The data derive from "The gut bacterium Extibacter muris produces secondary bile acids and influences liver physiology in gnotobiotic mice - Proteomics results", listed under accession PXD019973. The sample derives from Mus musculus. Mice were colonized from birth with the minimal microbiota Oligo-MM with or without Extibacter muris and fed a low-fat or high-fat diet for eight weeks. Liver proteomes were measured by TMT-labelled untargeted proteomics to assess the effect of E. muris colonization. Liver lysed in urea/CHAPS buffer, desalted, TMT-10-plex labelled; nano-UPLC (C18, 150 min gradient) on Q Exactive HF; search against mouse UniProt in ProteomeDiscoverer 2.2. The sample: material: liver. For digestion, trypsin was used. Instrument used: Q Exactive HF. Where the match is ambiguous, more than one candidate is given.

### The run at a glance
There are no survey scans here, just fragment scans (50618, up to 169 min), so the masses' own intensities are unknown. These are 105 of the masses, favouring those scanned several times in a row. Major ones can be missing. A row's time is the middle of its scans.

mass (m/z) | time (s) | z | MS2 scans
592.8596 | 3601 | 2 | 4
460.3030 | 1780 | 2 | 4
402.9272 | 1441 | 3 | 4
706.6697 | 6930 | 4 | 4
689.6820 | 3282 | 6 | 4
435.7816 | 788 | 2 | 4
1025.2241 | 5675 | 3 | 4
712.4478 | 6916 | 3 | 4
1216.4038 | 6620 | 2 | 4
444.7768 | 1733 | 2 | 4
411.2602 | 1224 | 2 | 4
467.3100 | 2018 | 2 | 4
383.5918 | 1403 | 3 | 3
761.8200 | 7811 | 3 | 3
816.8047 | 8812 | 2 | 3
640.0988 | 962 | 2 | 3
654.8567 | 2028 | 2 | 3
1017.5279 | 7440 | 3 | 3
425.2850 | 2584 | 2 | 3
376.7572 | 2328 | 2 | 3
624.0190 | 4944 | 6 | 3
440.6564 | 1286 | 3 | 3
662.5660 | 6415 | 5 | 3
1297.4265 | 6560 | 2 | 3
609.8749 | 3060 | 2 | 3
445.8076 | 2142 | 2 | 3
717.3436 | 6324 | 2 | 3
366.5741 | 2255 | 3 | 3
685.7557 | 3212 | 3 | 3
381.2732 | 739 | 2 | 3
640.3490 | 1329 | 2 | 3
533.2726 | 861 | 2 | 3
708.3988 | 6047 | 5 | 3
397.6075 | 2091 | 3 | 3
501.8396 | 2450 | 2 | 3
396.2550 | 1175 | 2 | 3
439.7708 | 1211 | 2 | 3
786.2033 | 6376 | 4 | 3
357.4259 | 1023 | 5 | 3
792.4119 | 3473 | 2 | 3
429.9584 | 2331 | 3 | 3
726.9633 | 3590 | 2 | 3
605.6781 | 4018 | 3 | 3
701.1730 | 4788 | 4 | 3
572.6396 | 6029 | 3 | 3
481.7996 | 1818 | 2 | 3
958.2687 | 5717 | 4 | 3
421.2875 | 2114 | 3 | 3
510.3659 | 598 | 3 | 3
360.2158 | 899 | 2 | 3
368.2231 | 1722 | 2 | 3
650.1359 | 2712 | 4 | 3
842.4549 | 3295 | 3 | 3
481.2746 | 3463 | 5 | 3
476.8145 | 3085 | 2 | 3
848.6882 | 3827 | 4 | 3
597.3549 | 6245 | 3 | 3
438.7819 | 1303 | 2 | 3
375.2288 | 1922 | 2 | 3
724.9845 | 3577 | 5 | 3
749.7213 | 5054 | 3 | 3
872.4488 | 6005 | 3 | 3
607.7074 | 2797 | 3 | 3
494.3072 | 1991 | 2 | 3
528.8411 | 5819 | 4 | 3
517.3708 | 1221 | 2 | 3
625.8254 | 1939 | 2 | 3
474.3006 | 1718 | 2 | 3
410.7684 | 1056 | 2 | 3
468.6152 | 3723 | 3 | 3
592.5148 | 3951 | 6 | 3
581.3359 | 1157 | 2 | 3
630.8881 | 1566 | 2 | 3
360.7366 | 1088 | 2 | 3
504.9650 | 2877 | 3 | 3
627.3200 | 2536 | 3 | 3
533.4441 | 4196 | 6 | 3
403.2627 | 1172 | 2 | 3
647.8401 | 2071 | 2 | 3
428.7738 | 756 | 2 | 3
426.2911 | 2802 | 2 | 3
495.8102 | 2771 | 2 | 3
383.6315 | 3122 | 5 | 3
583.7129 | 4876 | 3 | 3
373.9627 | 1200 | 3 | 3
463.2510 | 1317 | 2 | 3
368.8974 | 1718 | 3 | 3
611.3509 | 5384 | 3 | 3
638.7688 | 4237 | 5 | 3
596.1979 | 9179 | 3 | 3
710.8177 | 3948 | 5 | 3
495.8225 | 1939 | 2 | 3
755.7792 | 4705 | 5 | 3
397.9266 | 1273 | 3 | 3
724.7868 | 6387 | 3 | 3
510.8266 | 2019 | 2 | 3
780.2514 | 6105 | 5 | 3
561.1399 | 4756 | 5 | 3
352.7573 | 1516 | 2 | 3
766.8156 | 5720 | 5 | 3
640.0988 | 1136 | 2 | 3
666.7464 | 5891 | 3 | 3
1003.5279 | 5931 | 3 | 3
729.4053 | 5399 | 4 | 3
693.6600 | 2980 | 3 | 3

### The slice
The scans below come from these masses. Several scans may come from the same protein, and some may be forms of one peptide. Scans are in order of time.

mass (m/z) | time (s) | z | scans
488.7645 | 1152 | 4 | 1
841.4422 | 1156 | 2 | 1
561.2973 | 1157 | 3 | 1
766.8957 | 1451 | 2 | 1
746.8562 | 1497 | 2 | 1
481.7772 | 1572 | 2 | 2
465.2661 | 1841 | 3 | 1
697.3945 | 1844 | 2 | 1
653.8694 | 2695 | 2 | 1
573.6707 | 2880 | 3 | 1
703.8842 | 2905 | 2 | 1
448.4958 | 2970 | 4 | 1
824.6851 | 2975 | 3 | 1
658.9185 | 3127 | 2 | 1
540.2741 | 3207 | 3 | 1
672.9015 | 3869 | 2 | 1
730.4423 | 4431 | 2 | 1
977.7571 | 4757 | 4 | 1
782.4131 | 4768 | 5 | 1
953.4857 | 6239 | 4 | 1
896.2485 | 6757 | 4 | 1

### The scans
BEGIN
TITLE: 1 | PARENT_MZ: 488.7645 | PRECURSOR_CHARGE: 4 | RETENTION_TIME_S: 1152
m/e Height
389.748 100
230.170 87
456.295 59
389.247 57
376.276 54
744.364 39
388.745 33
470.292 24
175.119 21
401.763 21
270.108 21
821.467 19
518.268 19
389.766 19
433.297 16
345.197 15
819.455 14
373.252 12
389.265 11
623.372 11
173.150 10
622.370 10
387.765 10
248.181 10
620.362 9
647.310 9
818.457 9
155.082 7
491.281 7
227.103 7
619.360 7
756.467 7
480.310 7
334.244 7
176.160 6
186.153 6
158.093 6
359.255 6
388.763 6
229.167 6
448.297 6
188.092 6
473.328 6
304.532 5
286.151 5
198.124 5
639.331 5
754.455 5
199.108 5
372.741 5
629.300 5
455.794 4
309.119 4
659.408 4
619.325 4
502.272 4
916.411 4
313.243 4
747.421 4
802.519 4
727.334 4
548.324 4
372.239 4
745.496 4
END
Ranked matches:
* [TMT6plex]-K[TMT6plex]ASGHPGDPESQQR [0.99]
Peak labels: {"158.093": "y1-NH3", "175.119": "y1", "230.170": "whole tag", "286.151": "y2-NH3", "373.252": "b3++", "401.763": "b4++", "470.292": "b5++", "518.268": "y4", "629.300": "y5-H2O", "647.310": "y5", "727.334": "y6-NH3", "744.364": "y6", "745.496": "b3", "802.519": "b4", "916.411": "y8"}

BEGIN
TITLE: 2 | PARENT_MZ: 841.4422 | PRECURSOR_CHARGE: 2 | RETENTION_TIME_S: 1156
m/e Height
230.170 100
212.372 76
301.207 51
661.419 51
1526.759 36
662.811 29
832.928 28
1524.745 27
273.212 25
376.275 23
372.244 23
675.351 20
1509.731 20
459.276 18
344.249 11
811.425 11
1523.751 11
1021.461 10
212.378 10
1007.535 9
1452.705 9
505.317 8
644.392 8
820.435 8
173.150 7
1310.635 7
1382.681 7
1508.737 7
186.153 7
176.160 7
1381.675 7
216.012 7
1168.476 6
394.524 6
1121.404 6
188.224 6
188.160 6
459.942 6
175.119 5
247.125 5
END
Ranked matches:
* [TMT6plex]-AASSESSGDREK[TMT6plex] [0.99]
Peak labels: {"230.170": "whole tag", "273.212": "a1", "301.207": "b1", "344.249": "a2", "372.244": "b2", "376.275": "y1", "459.276": "b3", "505.317": "y2", "644.392": "y3-NH3", "661.419": "y3", "675.351": "b5", "832.928": "p-NH3++", "1007.535": "y7", "1021.461": "b9", "1310.635": "y10", "1381.675": "y11", "1382.681": "y11 iso1"}

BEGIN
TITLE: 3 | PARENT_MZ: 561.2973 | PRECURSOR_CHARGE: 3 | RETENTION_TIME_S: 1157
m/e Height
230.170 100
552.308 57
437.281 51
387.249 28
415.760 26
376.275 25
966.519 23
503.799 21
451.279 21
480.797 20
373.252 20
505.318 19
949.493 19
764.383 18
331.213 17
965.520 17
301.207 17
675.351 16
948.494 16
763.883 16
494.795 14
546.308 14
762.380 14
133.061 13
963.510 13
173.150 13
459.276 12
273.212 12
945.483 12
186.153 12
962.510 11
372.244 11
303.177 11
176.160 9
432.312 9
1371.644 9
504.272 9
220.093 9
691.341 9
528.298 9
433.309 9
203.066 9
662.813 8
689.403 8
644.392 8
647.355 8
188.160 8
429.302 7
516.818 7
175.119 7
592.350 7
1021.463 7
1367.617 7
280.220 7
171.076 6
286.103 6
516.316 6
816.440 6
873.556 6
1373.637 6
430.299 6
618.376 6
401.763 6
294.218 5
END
Same neutral mass as scan 2, in a different charge state and at about the same time. Shared peaks include scan 2's b1, b2, b3, b5, b9, y1 and y2.
Ranked matches:
* [TMT6plex]-AASSESSGDREK[TMT6plex] [0.99]
Peak labels: {"230.170": "whole tag", "273.212": "a1", "301.207": "b1", "331.213": "y3++", "372.244": "b2", "376.275": "y1", "459.276": "b3", "504.272": "y7++", "505.318": "y2", "528.298": "b4-H2O", "546.308": "b4", "644.392": "y3-NH3", "647.355": "a5", "675.351": "b5", "691.341": "y11++", "762.380": "b6", "816.440": "y5-NH3", "1021.463": "b9"}

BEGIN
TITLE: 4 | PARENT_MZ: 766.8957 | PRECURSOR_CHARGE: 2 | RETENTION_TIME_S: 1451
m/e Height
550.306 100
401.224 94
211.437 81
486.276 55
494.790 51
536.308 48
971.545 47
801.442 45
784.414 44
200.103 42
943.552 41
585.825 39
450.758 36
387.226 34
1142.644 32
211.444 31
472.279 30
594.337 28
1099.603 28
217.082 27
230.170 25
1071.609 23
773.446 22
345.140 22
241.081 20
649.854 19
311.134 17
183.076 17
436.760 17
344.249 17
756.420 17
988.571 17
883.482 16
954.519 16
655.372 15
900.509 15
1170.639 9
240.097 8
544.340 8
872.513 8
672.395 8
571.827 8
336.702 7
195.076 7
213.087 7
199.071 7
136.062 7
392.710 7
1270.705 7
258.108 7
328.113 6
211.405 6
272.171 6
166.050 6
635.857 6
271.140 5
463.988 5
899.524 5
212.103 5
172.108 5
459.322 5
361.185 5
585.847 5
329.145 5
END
Ranked matches:
* [TMT6plex]-RTGQEVAQAQES [0.99]
Peak labels: {"217.082": "y2-H2O", "230.170": "whole tag", "271.140": "int. AQA", "311.134": "int. AQE-H2O", "329.145": "int. AQE", "345.140": "y3-H2O", "450.758": "b6++", "459.322": "a2", "486.276": "b7++", "544.340": "b3", "550.306": "b8++", "585.825": "b9++", "649.854": "b10++", "655.372": "b4-NH3", "672.395": "b4", "773.446": "a5", "784.414": "b5-NH3", "801.442": "b5", "872.513": "a6", "883.482": "b6-NH3", "900.509": "b6", "943.552": "a7", "954.519": "b7-NH3", "971.545": "b7", "1071.609": "a8", "1099.603": "b8", "1142.644": "a9", "1170.639": "b9"}

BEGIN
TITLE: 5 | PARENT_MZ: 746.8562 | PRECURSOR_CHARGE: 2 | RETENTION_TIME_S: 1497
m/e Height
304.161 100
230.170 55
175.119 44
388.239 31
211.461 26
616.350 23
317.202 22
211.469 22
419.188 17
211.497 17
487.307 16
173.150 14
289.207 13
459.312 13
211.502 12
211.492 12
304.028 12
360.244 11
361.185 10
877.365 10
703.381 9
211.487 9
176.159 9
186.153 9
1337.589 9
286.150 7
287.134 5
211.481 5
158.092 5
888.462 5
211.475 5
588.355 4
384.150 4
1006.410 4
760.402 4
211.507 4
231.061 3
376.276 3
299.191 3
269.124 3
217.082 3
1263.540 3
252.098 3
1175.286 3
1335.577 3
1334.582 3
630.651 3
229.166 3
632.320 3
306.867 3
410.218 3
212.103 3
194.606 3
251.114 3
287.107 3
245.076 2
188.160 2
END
Ranked matches:
* [TMT6plex]-SAVESGQADDER [0.99]
Peak labels: {"158.092": "y1-NH3", "175.119": "y1", "217.082": "int. ES", "230.170": "whole tag", "231.061": "int. DD", "245.076": "int. DE", "286.150": "y2-H2O", "287.134": "y2-NH3", "289.207": "a1", "304.161": "y2", "317.202": "b1", "360.244": "a2", "388.239": "b2", "419.188": "y3", "459.312": "a3", "487.307": "b3", "588.355": "a4", "616.350": "b4", "703.381": "b5", "760.402": "b6", "877.365": "y8", "888.462": "b7", "1006.410": "y9"}

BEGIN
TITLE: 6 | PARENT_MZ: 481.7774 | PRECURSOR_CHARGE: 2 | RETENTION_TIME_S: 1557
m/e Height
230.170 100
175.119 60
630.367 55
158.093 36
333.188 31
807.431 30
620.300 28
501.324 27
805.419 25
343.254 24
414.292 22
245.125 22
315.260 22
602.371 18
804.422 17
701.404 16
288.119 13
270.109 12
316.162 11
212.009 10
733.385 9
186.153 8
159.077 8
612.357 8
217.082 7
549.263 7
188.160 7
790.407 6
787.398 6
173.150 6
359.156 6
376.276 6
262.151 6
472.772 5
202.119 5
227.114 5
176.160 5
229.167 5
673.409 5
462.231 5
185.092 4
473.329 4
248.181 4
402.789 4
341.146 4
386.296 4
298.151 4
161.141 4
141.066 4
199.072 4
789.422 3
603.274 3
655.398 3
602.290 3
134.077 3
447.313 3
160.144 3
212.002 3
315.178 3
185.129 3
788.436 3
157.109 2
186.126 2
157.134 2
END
Ranked matches:
* [TMT6plex]-IASEASR [0.99]
Peak labels: {"141.066": "int. AS-H2O", "157.109": "y1-H2O", "158.093": "y1-NH3", "159.077": "int. AS", "175.119": "y1", "199.072": "int. SE-H2O", "217.082": "int. SE", "230.170": "whole tag", "245.125": "y2-NH3", "262.151": "y2", "270.109": "int. ASE-H2O", "288.119": "int. ASE", "315.178": "y3-H2O", "315.260": "a1", "316.162": "y3-NH3", "333.188": "y3", "343.254": "b1", "359.156": "int. ASEA", "386.296": "a2", "414.292": "b2", "462.231": "y4", "472.772": "p-H2O++", "473.329": "a3", "501.324": "b3", "549.263": "y5", "602.290": "y6-H2O", "602.371": "a4", "603.274": "y6-NH3", "612.357": "b4-H2O", "620.300": "y6", "630.367": "b4", "673.409": "a5", "701.404": "b5", "788.436": "b6"}

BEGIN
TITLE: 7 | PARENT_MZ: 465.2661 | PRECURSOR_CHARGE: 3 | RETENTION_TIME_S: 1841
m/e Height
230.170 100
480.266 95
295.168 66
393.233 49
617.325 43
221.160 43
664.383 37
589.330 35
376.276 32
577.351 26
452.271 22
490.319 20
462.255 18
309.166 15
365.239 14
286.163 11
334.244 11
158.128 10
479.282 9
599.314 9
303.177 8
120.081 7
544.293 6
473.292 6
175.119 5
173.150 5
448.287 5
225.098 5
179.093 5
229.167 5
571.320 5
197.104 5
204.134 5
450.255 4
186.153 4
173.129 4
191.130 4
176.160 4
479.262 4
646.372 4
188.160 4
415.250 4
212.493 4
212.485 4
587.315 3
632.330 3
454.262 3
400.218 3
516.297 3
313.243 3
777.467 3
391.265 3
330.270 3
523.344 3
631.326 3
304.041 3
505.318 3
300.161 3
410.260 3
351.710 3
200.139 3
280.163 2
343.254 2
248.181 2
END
Ranked matches:
* [TMT6plex]-YSHLSSNK[TMT6plex] [0.99]
Peak labels: {"197.104": "int. SH-CO", "225.098": "int. SH", "230.170": "whole tag", "300.161": "b3-H2O++", "309.166": "b3++", "365.239": "a1", "376.276": "y1", "393.233": "b1", "400.218": "b5-H2O++", "452.271": "a2", "462.255": "b2-H2O", "473.292": "y2-NH3", "480.266": "b2", "490.319": "y2", "577.351": "y3", "589.330": "a3", "599.314": "b3-H2O", "617.325": "b3", "646.372": "y4-H2O", "664.383": "y4", "777.467": "y5"}

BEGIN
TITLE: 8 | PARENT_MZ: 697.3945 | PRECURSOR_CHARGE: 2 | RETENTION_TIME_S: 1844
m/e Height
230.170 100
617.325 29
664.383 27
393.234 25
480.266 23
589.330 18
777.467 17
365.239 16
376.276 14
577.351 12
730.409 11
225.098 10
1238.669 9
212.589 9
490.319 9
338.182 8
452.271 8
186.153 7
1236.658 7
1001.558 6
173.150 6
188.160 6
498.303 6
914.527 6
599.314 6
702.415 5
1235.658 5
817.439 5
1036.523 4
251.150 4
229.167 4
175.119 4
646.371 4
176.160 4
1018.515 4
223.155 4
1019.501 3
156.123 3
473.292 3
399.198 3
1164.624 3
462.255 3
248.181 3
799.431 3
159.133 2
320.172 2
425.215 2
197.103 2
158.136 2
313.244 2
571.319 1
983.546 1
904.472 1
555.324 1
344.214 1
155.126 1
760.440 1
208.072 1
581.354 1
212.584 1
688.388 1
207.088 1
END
The same neutral mass as scan 7, at another charge and at about the same time. Recurring here: that scan's b1, b2, b3, y1, y2, y3, y4 and y5.
Ranked matches:
* [TMT6plex]-YSHLSSNK[TMT6plex] [0.99]
Peak labels: {"197.103": "int. SH-CO", "207.088": "int. SH-H2O", "223.155": "int. HL-CO", "225.098": "int. SH", "230.170": "whole tag", "251.150": "int. HL", "320.172": "int. SHL-H2O", "338.182": "int. SHL", "365.239": "a1", "376.276": "y1", "393.234": "b1", "425.215": "int. SHLS", "452.271": "a2", "462.255": "b2-H2O", "473.292": "y2-NH3", "480.266": "b2", "490.319": "y2", "577.351": "y3", "589.330": "a3", "599.314": "b3-H2O", "617.325": "b3", "646.371": "y4-H2O", "664.383": "y4", "688.388": "p-H2O++", "702.415": "a4", "730.409": "b4", "760.440": "y5-NH3", "777.467": "y5", "799.431": "b5-H2O", "817.439": "b5", "904.472": "b6", "914.527": "y6", "983.546": "y7-H2O", "1001.558": "y7", "1018.515": "b7"}

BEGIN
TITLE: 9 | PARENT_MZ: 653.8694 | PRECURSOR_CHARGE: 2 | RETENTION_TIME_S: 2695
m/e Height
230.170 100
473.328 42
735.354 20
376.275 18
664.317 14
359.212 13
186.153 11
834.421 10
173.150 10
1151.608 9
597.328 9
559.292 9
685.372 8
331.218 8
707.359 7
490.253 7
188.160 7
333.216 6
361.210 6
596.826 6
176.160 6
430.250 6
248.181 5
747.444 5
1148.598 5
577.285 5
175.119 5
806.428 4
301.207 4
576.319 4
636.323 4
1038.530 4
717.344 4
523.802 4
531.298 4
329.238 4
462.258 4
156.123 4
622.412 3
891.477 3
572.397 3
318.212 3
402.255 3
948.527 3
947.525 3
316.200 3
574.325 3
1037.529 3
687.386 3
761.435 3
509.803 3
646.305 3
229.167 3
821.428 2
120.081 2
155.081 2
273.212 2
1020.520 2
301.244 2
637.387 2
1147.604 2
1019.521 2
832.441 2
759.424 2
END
Ranked matches:
* [TMT6plex]-MESSAVPK[TMT6plex] [0.90]
Peak labels: {"230.170": "whole tag", "333.216": "a1", "361.210": "b1", "376.275": "y1", "462.258": "a2", "473.328": "y2", "490.253": "b2", "572.397": "y3", "577.285": "b3", "636.323": "a4", "646.305": "b4-H2O", "664.317": "b4", "707.359": "a5", "717.344": "b5-H2O", "735.354": "b5", "806.428": "a6", "834.421": "b6"}

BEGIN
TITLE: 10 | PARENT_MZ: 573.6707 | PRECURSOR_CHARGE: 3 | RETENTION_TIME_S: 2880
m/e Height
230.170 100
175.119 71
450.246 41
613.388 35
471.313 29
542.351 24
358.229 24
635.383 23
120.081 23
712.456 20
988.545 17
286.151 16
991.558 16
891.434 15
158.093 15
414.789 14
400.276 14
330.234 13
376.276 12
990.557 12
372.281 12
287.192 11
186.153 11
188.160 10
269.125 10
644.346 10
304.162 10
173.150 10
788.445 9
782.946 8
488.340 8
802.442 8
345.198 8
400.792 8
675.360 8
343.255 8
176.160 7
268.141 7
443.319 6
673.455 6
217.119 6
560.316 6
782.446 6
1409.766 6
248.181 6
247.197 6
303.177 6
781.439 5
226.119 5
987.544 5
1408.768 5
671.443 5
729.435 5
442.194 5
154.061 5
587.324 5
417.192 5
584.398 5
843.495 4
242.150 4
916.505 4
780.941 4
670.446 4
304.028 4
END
Ranked matches:
* [TMT6plex]-GIAK[TMT6plex]PASADFQR [0.99]
Peak labels: {"120.081": "immonium F", "158.093": "y1-NH3", "175.119": "y1", "230.170": "whole tag", "286.151": "y2-NH3", "287.192": "b1", "303.177": "y2", "372.281": "a2", "400.276": "b2", "414.789": "b4++", "442.194": "int. PASAD", "443.319": "a3", "450.246": "y3", "471.313": "b3", "542.351": "b7++", "613.388": "int. K[TMT6plex]PAS", "635.383": "b9++", "891.434": "y8"}

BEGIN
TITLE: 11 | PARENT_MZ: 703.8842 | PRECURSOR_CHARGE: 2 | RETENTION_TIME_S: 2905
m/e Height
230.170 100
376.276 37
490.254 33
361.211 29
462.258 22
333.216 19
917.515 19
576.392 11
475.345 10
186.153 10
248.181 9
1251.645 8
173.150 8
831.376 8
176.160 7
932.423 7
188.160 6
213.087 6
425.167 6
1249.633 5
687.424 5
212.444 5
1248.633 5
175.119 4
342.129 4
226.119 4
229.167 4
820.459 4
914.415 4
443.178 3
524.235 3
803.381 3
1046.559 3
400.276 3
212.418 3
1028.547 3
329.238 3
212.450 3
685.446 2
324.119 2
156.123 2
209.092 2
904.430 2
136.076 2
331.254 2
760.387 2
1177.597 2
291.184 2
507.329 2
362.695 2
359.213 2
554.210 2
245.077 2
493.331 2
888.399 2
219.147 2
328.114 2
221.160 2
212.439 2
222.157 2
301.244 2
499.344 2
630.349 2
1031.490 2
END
Ranked matches:
* [TMT6plex]-MEPDETVK[TMT6plex] [0.99]
Peak labels: {"213.087": "int. PD", "230.170": "whole tag", "245.077": "int. DE", "324.119": "int. EPD-H2O", "333.216": "a1", "342.129": "int. EPD", "361.211": "b1", "376.276": "y1", "443.178": "int. PDET", "462.258": "a2", "475.345": "y2", "490.254": "b2", "576.392": "y3", "687.424": "y4-H2O", "803.381": "a5", "820.459": "y5", "831.376": "b5", "904.430": "a6", "914.415": "b6-H2O", "917.515": "y6", "932.423": "b6", "1028.547": "y7-H2O", "1031.490": "b7", "1046.559": "y7"}

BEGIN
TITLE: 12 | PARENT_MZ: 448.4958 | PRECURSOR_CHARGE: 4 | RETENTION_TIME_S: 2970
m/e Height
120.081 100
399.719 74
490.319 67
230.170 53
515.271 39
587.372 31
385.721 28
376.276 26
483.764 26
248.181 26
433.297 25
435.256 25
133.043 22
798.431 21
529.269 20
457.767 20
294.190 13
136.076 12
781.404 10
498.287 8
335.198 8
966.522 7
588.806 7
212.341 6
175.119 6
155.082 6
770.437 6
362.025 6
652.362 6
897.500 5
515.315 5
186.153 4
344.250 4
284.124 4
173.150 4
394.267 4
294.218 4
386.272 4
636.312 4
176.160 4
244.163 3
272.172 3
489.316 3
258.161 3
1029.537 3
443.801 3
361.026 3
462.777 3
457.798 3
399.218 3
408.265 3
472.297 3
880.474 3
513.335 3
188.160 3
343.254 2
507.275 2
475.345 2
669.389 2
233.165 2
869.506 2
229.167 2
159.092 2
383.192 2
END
Ranked matches:
* [TMT6plex]-REPGEVC[Carbamidomethyl]FPGGK[TMT6plex] [0.99]
Peak labels: {"120.081": "immonium F", "133.043": "immonium C(cam)", "155.082": "int. PG", "230.170": "whole tag", "258.161": "b2++", "284.124": "int. EPG", "294.190": "y4++", "335.198": "b4++", "376.276": "y1", "383.192": "int. PGEV", "386.272": "b1", "399.719": "b5++", "433.297": "y2", "490.319": "y3", "498.287": "b2-NH3", "515.315": "b2", "529.269": "b7++", "587.372": "y4", "652.362": "b4-NH3", "669.389": "b4", "770.437": "a5", "781.404": "b5-NH3", "798.431": "b5", "869.506": "a6", "880.474": "b6-NH3", "897.500": "b6"}

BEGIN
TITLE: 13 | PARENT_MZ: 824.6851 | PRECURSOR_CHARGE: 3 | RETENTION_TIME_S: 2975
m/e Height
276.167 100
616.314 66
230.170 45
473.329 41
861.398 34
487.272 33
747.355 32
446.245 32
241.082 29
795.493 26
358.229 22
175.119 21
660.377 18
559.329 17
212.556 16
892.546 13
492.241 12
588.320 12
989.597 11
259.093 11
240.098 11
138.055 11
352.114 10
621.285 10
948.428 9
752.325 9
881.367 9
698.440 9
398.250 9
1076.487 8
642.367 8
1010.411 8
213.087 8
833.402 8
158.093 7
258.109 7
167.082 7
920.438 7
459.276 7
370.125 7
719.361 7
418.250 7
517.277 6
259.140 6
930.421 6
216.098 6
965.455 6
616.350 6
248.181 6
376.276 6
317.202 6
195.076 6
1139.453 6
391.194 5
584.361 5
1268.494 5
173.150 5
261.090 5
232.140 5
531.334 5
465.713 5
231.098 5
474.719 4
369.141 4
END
Ranked matches:
* [TMT6plex]-QEEMNSQQEEEEMETDTR [0.99]
Peak labels: {"158.093": "y1-NH3", "175.119": "y1", "213.087": "int. ET-H2O", "216.098": "int. SQ", "230.170": "whole tag", "231.098": "int. ET", "240.098": "int. QE-H2O", "241.082": "int. EE-H2O", "258.109": "int. QE", "259.093": "int. EE", "259.140": "y2-NH3", "261.090": "int. EM", "276.167": "y2", "358.229": "b1", "391.194": "y3", "459.276": "a2", "487.272": "b2", "492.241": "y4", "588.320": "a3", "616.314": "b3", "621.285": "y5", "719.361": "a4", "747.355": "b4", "752.325": "y6", "833.402": "a5", "861.398": "b5", "881.367": "y7", "920.438": "a6", "930.421": "b6-H2O", "948.428": "b6", "1010.411": "y8", "1076.487": "b7", "1139.453": "y9", "1268.494": "y10"}

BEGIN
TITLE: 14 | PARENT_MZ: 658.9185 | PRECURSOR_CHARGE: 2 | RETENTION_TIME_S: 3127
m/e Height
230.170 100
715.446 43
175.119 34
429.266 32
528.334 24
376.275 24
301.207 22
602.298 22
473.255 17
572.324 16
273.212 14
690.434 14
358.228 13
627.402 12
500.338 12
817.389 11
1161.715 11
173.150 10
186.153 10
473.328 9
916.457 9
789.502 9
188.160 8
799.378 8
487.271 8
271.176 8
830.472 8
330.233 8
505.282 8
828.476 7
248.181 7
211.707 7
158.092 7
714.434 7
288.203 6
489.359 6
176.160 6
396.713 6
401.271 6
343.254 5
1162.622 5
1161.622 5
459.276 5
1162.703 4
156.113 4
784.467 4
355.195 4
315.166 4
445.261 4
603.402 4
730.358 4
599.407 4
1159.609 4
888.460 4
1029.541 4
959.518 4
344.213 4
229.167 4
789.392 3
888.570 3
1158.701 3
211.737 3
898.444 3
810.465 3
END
Ranked matches:
* [TMT6plex]-AQVVSNLK[TMT6plex] [0.99]
Peak labels: {"230.170": "whole tag", "273.212": "a1", "301.207": "b1", "315.166": "int. SNL", "376.275": "y1", "401.271": "a2", "429.266": "b2", "489.359": "y2", "500.338": "a3", "528.334": "b3", "599.407": "a4", "603.402": "y3", "627.402": "b4", "690.434": "y4", "714.434": "b5", "789.502": "y5", "810.465": "b6-H2O", "828.476": "b6", "888.570": "y6"}

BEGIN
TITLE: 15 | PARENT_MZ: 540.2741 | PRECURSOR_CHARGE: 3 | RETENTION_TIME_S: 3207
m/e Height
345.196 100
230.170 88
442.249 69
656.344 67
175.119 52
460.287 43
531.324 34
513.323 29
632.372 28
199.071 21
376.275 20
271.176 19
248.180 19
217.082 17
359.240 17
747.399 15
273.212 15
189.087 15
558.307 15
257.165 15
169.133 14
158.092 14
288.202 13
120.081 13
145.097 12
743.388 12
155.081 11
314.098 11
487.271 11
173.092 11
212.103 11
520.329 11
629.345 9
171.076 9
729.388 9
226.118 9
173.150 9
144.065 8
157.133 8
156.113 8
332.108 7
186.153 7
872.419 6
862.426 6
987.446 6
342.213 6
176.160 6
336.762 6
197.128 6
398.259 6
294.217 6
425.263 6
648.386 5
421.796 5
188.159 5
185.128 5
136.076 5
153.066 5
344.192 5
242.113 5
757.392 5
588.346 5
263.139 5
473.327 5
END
Ranked matches:
* [TMT6plex]-DPVDTDDTATALR [0.99]
Peak labels: {"145.097": "int. TA-CO", "155.081": "int. TA-H2O", "157.133": "int. AL-CO", "158.092": "y1-NH3", "169.133": "int. PV-CO", "173.092": "int. TA", "175.119": "y1", "185.128": "int. AL", "189.087": "int. DT-CO", "197.128": "int. PV", "199.071": "int. DT-H2O", "217.082": "int. DT", "230.170": "whole tag", "271.176": "y2-NH3", "288.202": "y2", "314.098": "int. DTD-H2O", "332.108": "int. DTD", "342.213": "y3-NH3", "345.196": "b1", "359.240": "y3", "442.249": "b2", "460.287": "y4", "513.323": "a3", "531.324": "y5", "632.372": "y6", "656.344": "b4", "729.388": "y7-H2O", "747.399": "y7", "757.392": "b5", "862.426": "y8", "872.419": "b6", "987.446": "b7"}

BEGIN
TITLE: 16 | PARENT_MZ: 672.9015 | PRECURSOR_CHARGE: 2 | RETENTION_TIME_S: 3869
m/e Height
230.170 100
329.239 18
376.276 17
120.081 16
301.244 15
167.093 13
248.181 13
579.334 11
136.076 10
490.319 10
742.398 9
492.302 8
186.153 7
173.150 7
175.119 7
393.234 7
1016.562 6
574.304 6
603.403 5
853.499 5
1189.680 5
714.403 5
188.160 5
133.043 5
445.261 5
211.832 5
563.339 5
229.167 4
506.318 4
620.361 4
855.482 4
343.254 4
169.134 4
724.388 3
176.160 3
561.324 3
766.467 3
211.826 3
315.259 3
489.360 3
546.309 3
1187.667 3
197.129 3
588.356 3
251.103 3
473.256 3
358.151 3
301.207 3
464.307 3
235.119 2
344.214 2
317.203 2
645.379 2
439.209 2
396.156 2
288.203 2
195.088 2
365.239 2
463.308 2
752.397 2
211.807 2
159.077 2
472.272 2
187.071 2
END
Ranked matches:
* [TMT6plex]-VYSYLNK[TMT6plex] [0.99]
Peak labels: {"136.076": "immonium Y", "230.170": "whole tag", "301.244": "a1", "329.239": "b1", "376.276": "y1", "464.307": "a2", "490.319": "y2", "492.302": "b2", "561.324": "b3-H2O", "579.334": "b3", "603.403": "y3", "714.403": "a4", "724.388": "b4-H2O", "742.398": "b4", "766.467": "y4", "853.499": "y5", "855.482": "b5", "1016.562": "y6"}

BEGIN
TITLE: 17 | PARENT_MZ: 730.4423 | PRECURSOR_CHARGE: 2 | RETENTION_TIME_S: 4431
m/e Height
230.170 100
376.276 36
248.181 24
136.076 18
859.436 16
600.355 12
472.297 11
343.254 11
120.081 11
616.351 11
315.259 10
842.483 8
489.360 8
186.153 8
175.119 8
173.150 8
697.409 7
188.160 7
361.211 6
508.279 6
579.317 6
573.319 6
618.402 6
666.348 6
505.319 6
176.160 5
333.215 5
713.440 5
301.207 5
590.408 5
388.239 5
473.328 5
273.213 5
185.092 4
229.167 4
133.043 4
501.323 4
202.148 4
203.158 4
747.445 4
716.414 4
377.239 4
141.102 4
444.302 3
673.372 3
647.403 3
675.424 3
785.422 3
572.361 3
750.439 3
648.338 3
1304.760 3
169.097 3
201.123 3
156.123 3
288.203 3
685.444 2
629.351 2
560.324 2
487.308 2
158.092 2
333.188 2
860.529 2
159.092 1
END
Ranked matches:
* [TMT6plex]-LEQLELEK[TMT6plex] [0.99]
Peak labels: {"230.170": "whole tag", "315.259": "a1", "343.254": "b1", "376.276": "y1", "444.302": "a2", "472.297": "b2", "487.308": "y2-H2O", "505.319": "y2", "572.361": "a3", "600.355": "b3", "618.402": "y3", "685.444": "a4", "713.440": "b4", "747.445": "y4", "842.483": "b5", "860.529": "y5"}

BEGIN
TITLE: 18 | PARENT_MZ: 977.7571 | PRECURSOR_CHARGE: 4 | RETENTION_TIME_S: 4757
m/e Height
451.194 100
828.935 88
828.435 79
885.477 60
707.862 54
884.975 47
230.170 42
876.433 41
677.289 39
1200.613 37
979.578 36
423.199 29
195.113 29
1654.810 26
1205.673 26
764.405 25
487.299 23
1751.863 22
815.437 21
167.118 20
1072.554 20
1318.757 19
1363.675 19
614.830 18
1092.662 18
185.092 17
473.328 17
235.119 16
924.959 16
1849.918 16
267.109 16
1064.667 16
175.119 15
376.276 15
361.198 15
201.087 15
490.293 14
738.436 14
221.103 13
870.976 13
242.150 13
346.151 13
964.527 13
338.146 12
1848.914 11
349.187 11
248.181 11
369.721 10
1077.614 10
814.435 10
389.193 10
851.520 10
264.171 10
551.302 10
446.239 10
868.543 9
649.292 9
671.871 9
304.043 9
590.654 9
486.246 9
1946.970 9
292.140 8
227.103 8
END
Ranked matches:
* [Acetyl]-AAEHPEPPK[TMT6plex]GELQLPPPPPPGHYGAWAAQELQAR [0.99]
Peak labels: {"167.118": "int. PP-CO", "175.119": "y1", "185.092": "b2", "195.113": "int. PP", "201.087": "int. AE", "227.103": "int. PE", "230.170": "whole tag", "235.119": "int. HP", "242.150": "int. LQ", "267.109": "int. EH", "292.140": "int. PGH", "338.146": "int. AEH", "349.187": "int. PPPG", "389.193": "int. PPGH", "423.199": "a4", "446.239": "int. PPPPG", "451.194": "b4", "486.246": "int. PPPGH", "487.299": "y4", "614.830": "b9++", "649.292": "a6", "677.289": "b6", "707.862": "b11++", "738.436": "int. PPK[TMT6plex]GE", "764.405": "b12++", "815.437": "y7", "828.435": "b13++", "828.935": "b13++ iso1", "851.520": "int. PPK[TMT6plex]GEL", "876.433": "y16++", "884.975": "b14++", "885.477": "b14++ iso1", "924.959": "y17++", "1072.554": "y9", "1200.613": "y11", "1363.675": "y12", "1654.810": "y15", "1751.863": "y16", "1848.914": "y17", "1849.918": "y17 iso1"}

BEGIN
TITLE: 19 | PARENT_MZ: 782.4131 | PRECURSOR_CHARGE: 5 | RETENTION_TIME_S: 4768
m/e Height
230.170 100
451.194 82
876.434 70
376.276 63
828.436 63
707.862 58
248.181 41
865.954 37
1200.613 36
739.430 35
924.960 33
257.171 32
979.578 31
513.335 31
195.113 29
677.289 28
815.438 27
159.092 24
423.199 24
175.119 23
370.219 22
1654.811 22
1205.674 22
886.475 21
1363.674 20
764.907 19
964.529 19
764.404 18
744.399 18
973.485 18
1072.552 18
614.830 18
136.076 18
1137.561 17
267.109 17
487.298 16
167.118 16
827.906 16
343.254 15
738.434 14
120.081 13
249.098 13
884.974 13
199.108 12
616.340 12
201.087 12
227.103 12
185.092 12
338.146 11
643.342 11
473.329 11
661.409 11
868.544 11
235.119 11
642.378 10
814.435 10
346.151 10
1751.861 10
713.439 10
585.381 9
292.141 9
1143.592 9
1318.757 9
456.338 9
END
The same neutral mass as scan 18, at another charge and at about the same time. The peaks in common include scan 18's y7, y9, y11, y12, y15, y16, y16++ and y17++.
Ranked matches:
* [Acetyl]-AAEHPEPPK[TMT6plex]GELQLPPPPPPGHYGAWAAQELQAR [0.90]
Peak labels: {"136.076": "immonium Y", "159.092": "immonium W", "167.118": "int. PP-CO", "175.119": "y1", "185.092": "b2", "195.113": "int. PP", "199.108": "int. PE-CO", "201.087": "int. AE", "227.103": "int. PE", "230.170": "whole tag", "235.119": "int. HP", "249.098": "int. EH-H2O", "267.109": "int. EH", "292.141": "int. PGH", "338.146": "int. AEH", "423.199": "a4", "451.194": "b4", "487.298": "y4", "614.830": "b9++", "616.340": "y5", "643.342": "b10++", "677.289": "b6", "707.862": "b11++", "738.434": "int. PPK[TMT6plex]GE", "744.399": "y6", "764.404": "b12++", "764.907": "b12++ iso1", "815.438": "y7", "827.906": "y15++", "828.436": "b13++", "876.434": "y16++", "884.974": "b14++", "886.475": "y8", "924.960": "y17++", "973.485": "y18++", "1072.552": "y9", "1143.592": "y10", "1200.613": "y11", "1363.674": "y12", "1654.811": "y15", "1751.861": "y16"}
Probably mixed in: [TMT6plex]-LLEQWEK[TMT6plex]DDDIEEGDLPEHK[TMT6plex]/4 at m/z 782.16, with y1 376.276, b2 456.338, y2 513.335, b3 585.381, y3 642.378, b4 713.439, y4 739.430

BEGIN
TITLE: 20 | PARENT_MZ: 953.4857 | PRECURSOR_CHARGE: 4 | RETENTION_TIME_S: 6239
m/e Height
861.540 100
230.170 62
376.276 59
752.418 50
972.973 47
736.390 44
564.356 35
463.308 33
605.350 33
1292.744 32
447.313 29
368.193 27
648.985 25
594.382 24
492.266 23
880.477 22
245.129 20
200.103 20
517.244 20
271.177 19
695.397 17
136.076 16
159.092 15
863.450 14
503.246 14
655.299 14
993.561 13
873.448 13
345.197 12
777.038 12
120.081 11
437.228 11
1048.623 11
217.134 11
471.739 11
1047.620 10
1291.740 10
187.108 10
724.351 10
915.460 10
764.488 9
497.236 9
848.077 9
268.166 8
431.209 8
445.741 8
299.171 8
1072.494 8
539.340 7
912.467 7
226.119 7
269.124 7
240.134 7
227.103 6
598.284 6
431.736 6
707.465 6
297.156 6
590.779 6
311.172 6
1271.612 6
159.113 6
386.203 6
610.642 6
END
Ranked matches:
* [TMT6plex]-DFIMHC[Carbamidomethyl]FEYK[TMT6plex]DPETGVNYLIQGMTSK[TMT6plex] [0.99]
Peak labels: {"120.081": "immonium F", "136.076": "immonium Y", "227.103": "int. PE", "230.170": "whole tag", "299.171": "int. IQG", "345.197": "b1", "376.276": "y1", "431.736": "y6-H2O++", "437.228": "b5++", "463.308": "y2", "492.266": "b2", "517.244": "b6++", "564.356": "y3", "590.779": "b7++", "598.284": "int. PETGVN", "605.350": "b3", "610.642": "b10+++", "648.985": "b11+++", "655.299": "b8++", "695.397": "y4", "724.351": "b13+++", "736.390": "b4", "752.418": "y5", "777.038": "b15+++", "848.077": "b17+++", "863.450": "y6-NH3", "873.448": "b5", "880.477": "y6", "915.460": "b10++", "972.973": "b11++", "993.561": "y7", "1271.612": "b17++"}

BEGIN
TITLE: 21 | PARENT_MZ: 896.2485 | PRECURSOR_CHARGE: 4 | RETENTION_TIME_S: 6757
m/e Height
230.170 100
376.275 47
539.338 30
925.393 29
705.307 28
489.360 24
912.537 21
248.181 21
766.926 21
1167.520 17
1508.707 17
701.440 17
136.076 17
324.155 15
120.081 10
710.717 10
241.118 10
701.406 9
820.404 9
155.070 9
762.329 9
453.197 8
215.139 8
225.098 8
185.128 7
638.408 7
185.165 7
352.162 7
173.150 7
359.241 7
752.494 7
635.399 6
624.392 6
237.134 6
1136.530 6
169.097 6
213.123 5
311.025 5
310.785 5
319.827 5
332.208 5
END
Ranked matches:
* [TMT6plex]-EC[Carbamidomethyl]AN[Deamidated]GYLELLDHVLLTLQK[TMT6plex]PNPDLK[TMT6plex] [0.85]
Peak labels: {"136.076": "immonium Y", "230.170": "whole tag", "352.162": "int. DHV", "376.275": "y1", "489.360": "y2", "635.399": "y7++", "701.440": "y4", "705.307": "b4", "762.329": "b5", "912.537": "y6", "925.393": "b6", "1167.520": "b8", "1508.707": "b11"}

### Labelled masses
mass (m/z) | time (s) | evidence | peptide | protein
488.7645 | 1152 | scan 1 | [TMT6plex]-K[TMT6plex]ASGHPGDPESQQR | Tln1
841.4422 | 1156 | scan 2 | [TMT6plex]-AASSESSGDREK[TMT6plex] | Sf3b2
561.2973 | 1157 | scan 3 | [TMT6plex]-AASSESSGDREK[TMT6plex] | Sf3b2
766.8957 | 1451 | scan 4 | [TMT6plex]-RTGQEVAQAQES | Fam107b
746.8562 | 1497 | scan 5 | [TMT6plex]-SAVESGQADDER | Igbp1 (or a close relative)
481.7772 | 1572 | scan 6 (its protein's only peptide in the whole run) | [TMT6plex]-IASEASR | H2bc7 (or a close relative) (rests on one peptide)
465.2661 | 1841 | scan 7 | [TMT6plex]-YSHLSSNK[TMT6plex] | Nudt7
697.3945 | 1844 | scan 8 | [TMT6plex]-YSHLSSNK[TMT6plex] | Nudt7
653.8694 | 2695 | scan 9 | [TMT6plex]-MESSAVPK[TMT6plex] | Sf3b2
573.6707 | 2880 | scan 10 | [TMT6plex]-GIAK[TMT6plex]PASADFQR | Igbp1
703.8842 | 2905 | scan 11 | [TMT6plex]-MEPDETVK[TMT6plex] | Rad23a
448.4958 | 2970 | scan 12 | [TMT6plex]-REPGEVC[Carbamidomethyl]FPGGK[TMT6plex] | Nudt7
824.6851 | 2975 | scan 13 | [TMT6plex]-QEEMNSQQEEEEMETDTR | Sf3b2
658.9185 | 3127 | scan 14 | [TMT6plex]-AQVVSNLK[TMT6plex] | Tln1
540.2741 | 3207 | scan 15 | [TMT6plex]-DPVDTDDTATALR | Nudt7
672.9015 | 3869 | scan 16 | [TMT6plex]-VYSYLNK[TMT6plex] | Npc2
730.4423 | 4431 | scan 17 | [TMT6plex]-LEQLELEK[TMT6plex] | Fam107b
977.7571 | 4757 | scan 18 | [Acetyl]-AAEHPEPPK[TMT6plex]GELQLPPPPPPGHYGAWAAQELQAR | Sf3b2
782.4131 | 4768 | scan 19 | [Acetyl]-AAEHPEPPK[TMT6plex]GELQLPPPPPPGHYGAWAAQELQAR | Sf3b2
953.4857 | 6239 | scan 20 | [TMT6plex]-DFIMHC[Carbamidomethyl]FEYK[TMT6plex]DPETGVNYLIQGMTSK[TMT6plex] | Nudt7
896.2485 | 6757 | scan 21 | [TMT6plex]-EC[Carbamidomethyl]AN[Deamidated]GYLELLDHVLLTLQK[TMT6plex]PNPDLK[TMT6plex] | Tln1

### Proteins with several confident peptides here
- Scans 1, 14 and 21: 3 peptides of Talin-1 (Tln1, P26039). These scans cover residues 1171-1184, 1299-1306 and 2242-2266 of its 2541 residues.
- Scans 2, 3, 9, 13, 18 and 19: 4 peptides of Splicing factor 3B subunit 2 (Sf3b2, Q3UJB0). These scans cover residues 2-35, 267-284, 324-335 and 396-403 of its 878 residues.
- Scans 4 and 17: 2 peptides of Protein FAM107B (Fam107b, Q3TGF2). These scans cover residues 91-98 and 120-131 of its 131 residues.
- Scans 5 and 10: 2 peptides of Immunoglobulin-binding protein 1 (Igbp1, Q61249). These scans cover residues 178-189 and 285-296 of its 340 residues. 1 of the peptides could also come from a close relative.
- Scans 7, 8, 12, 15 and 20: 4 peptides of Peroxisomal coenzyme A diphosphatase NUDT7 (Nudt7, Q99P30). These scans cover residues 32-39, 66-77, 79-91 and 169-194 of its 236 residues.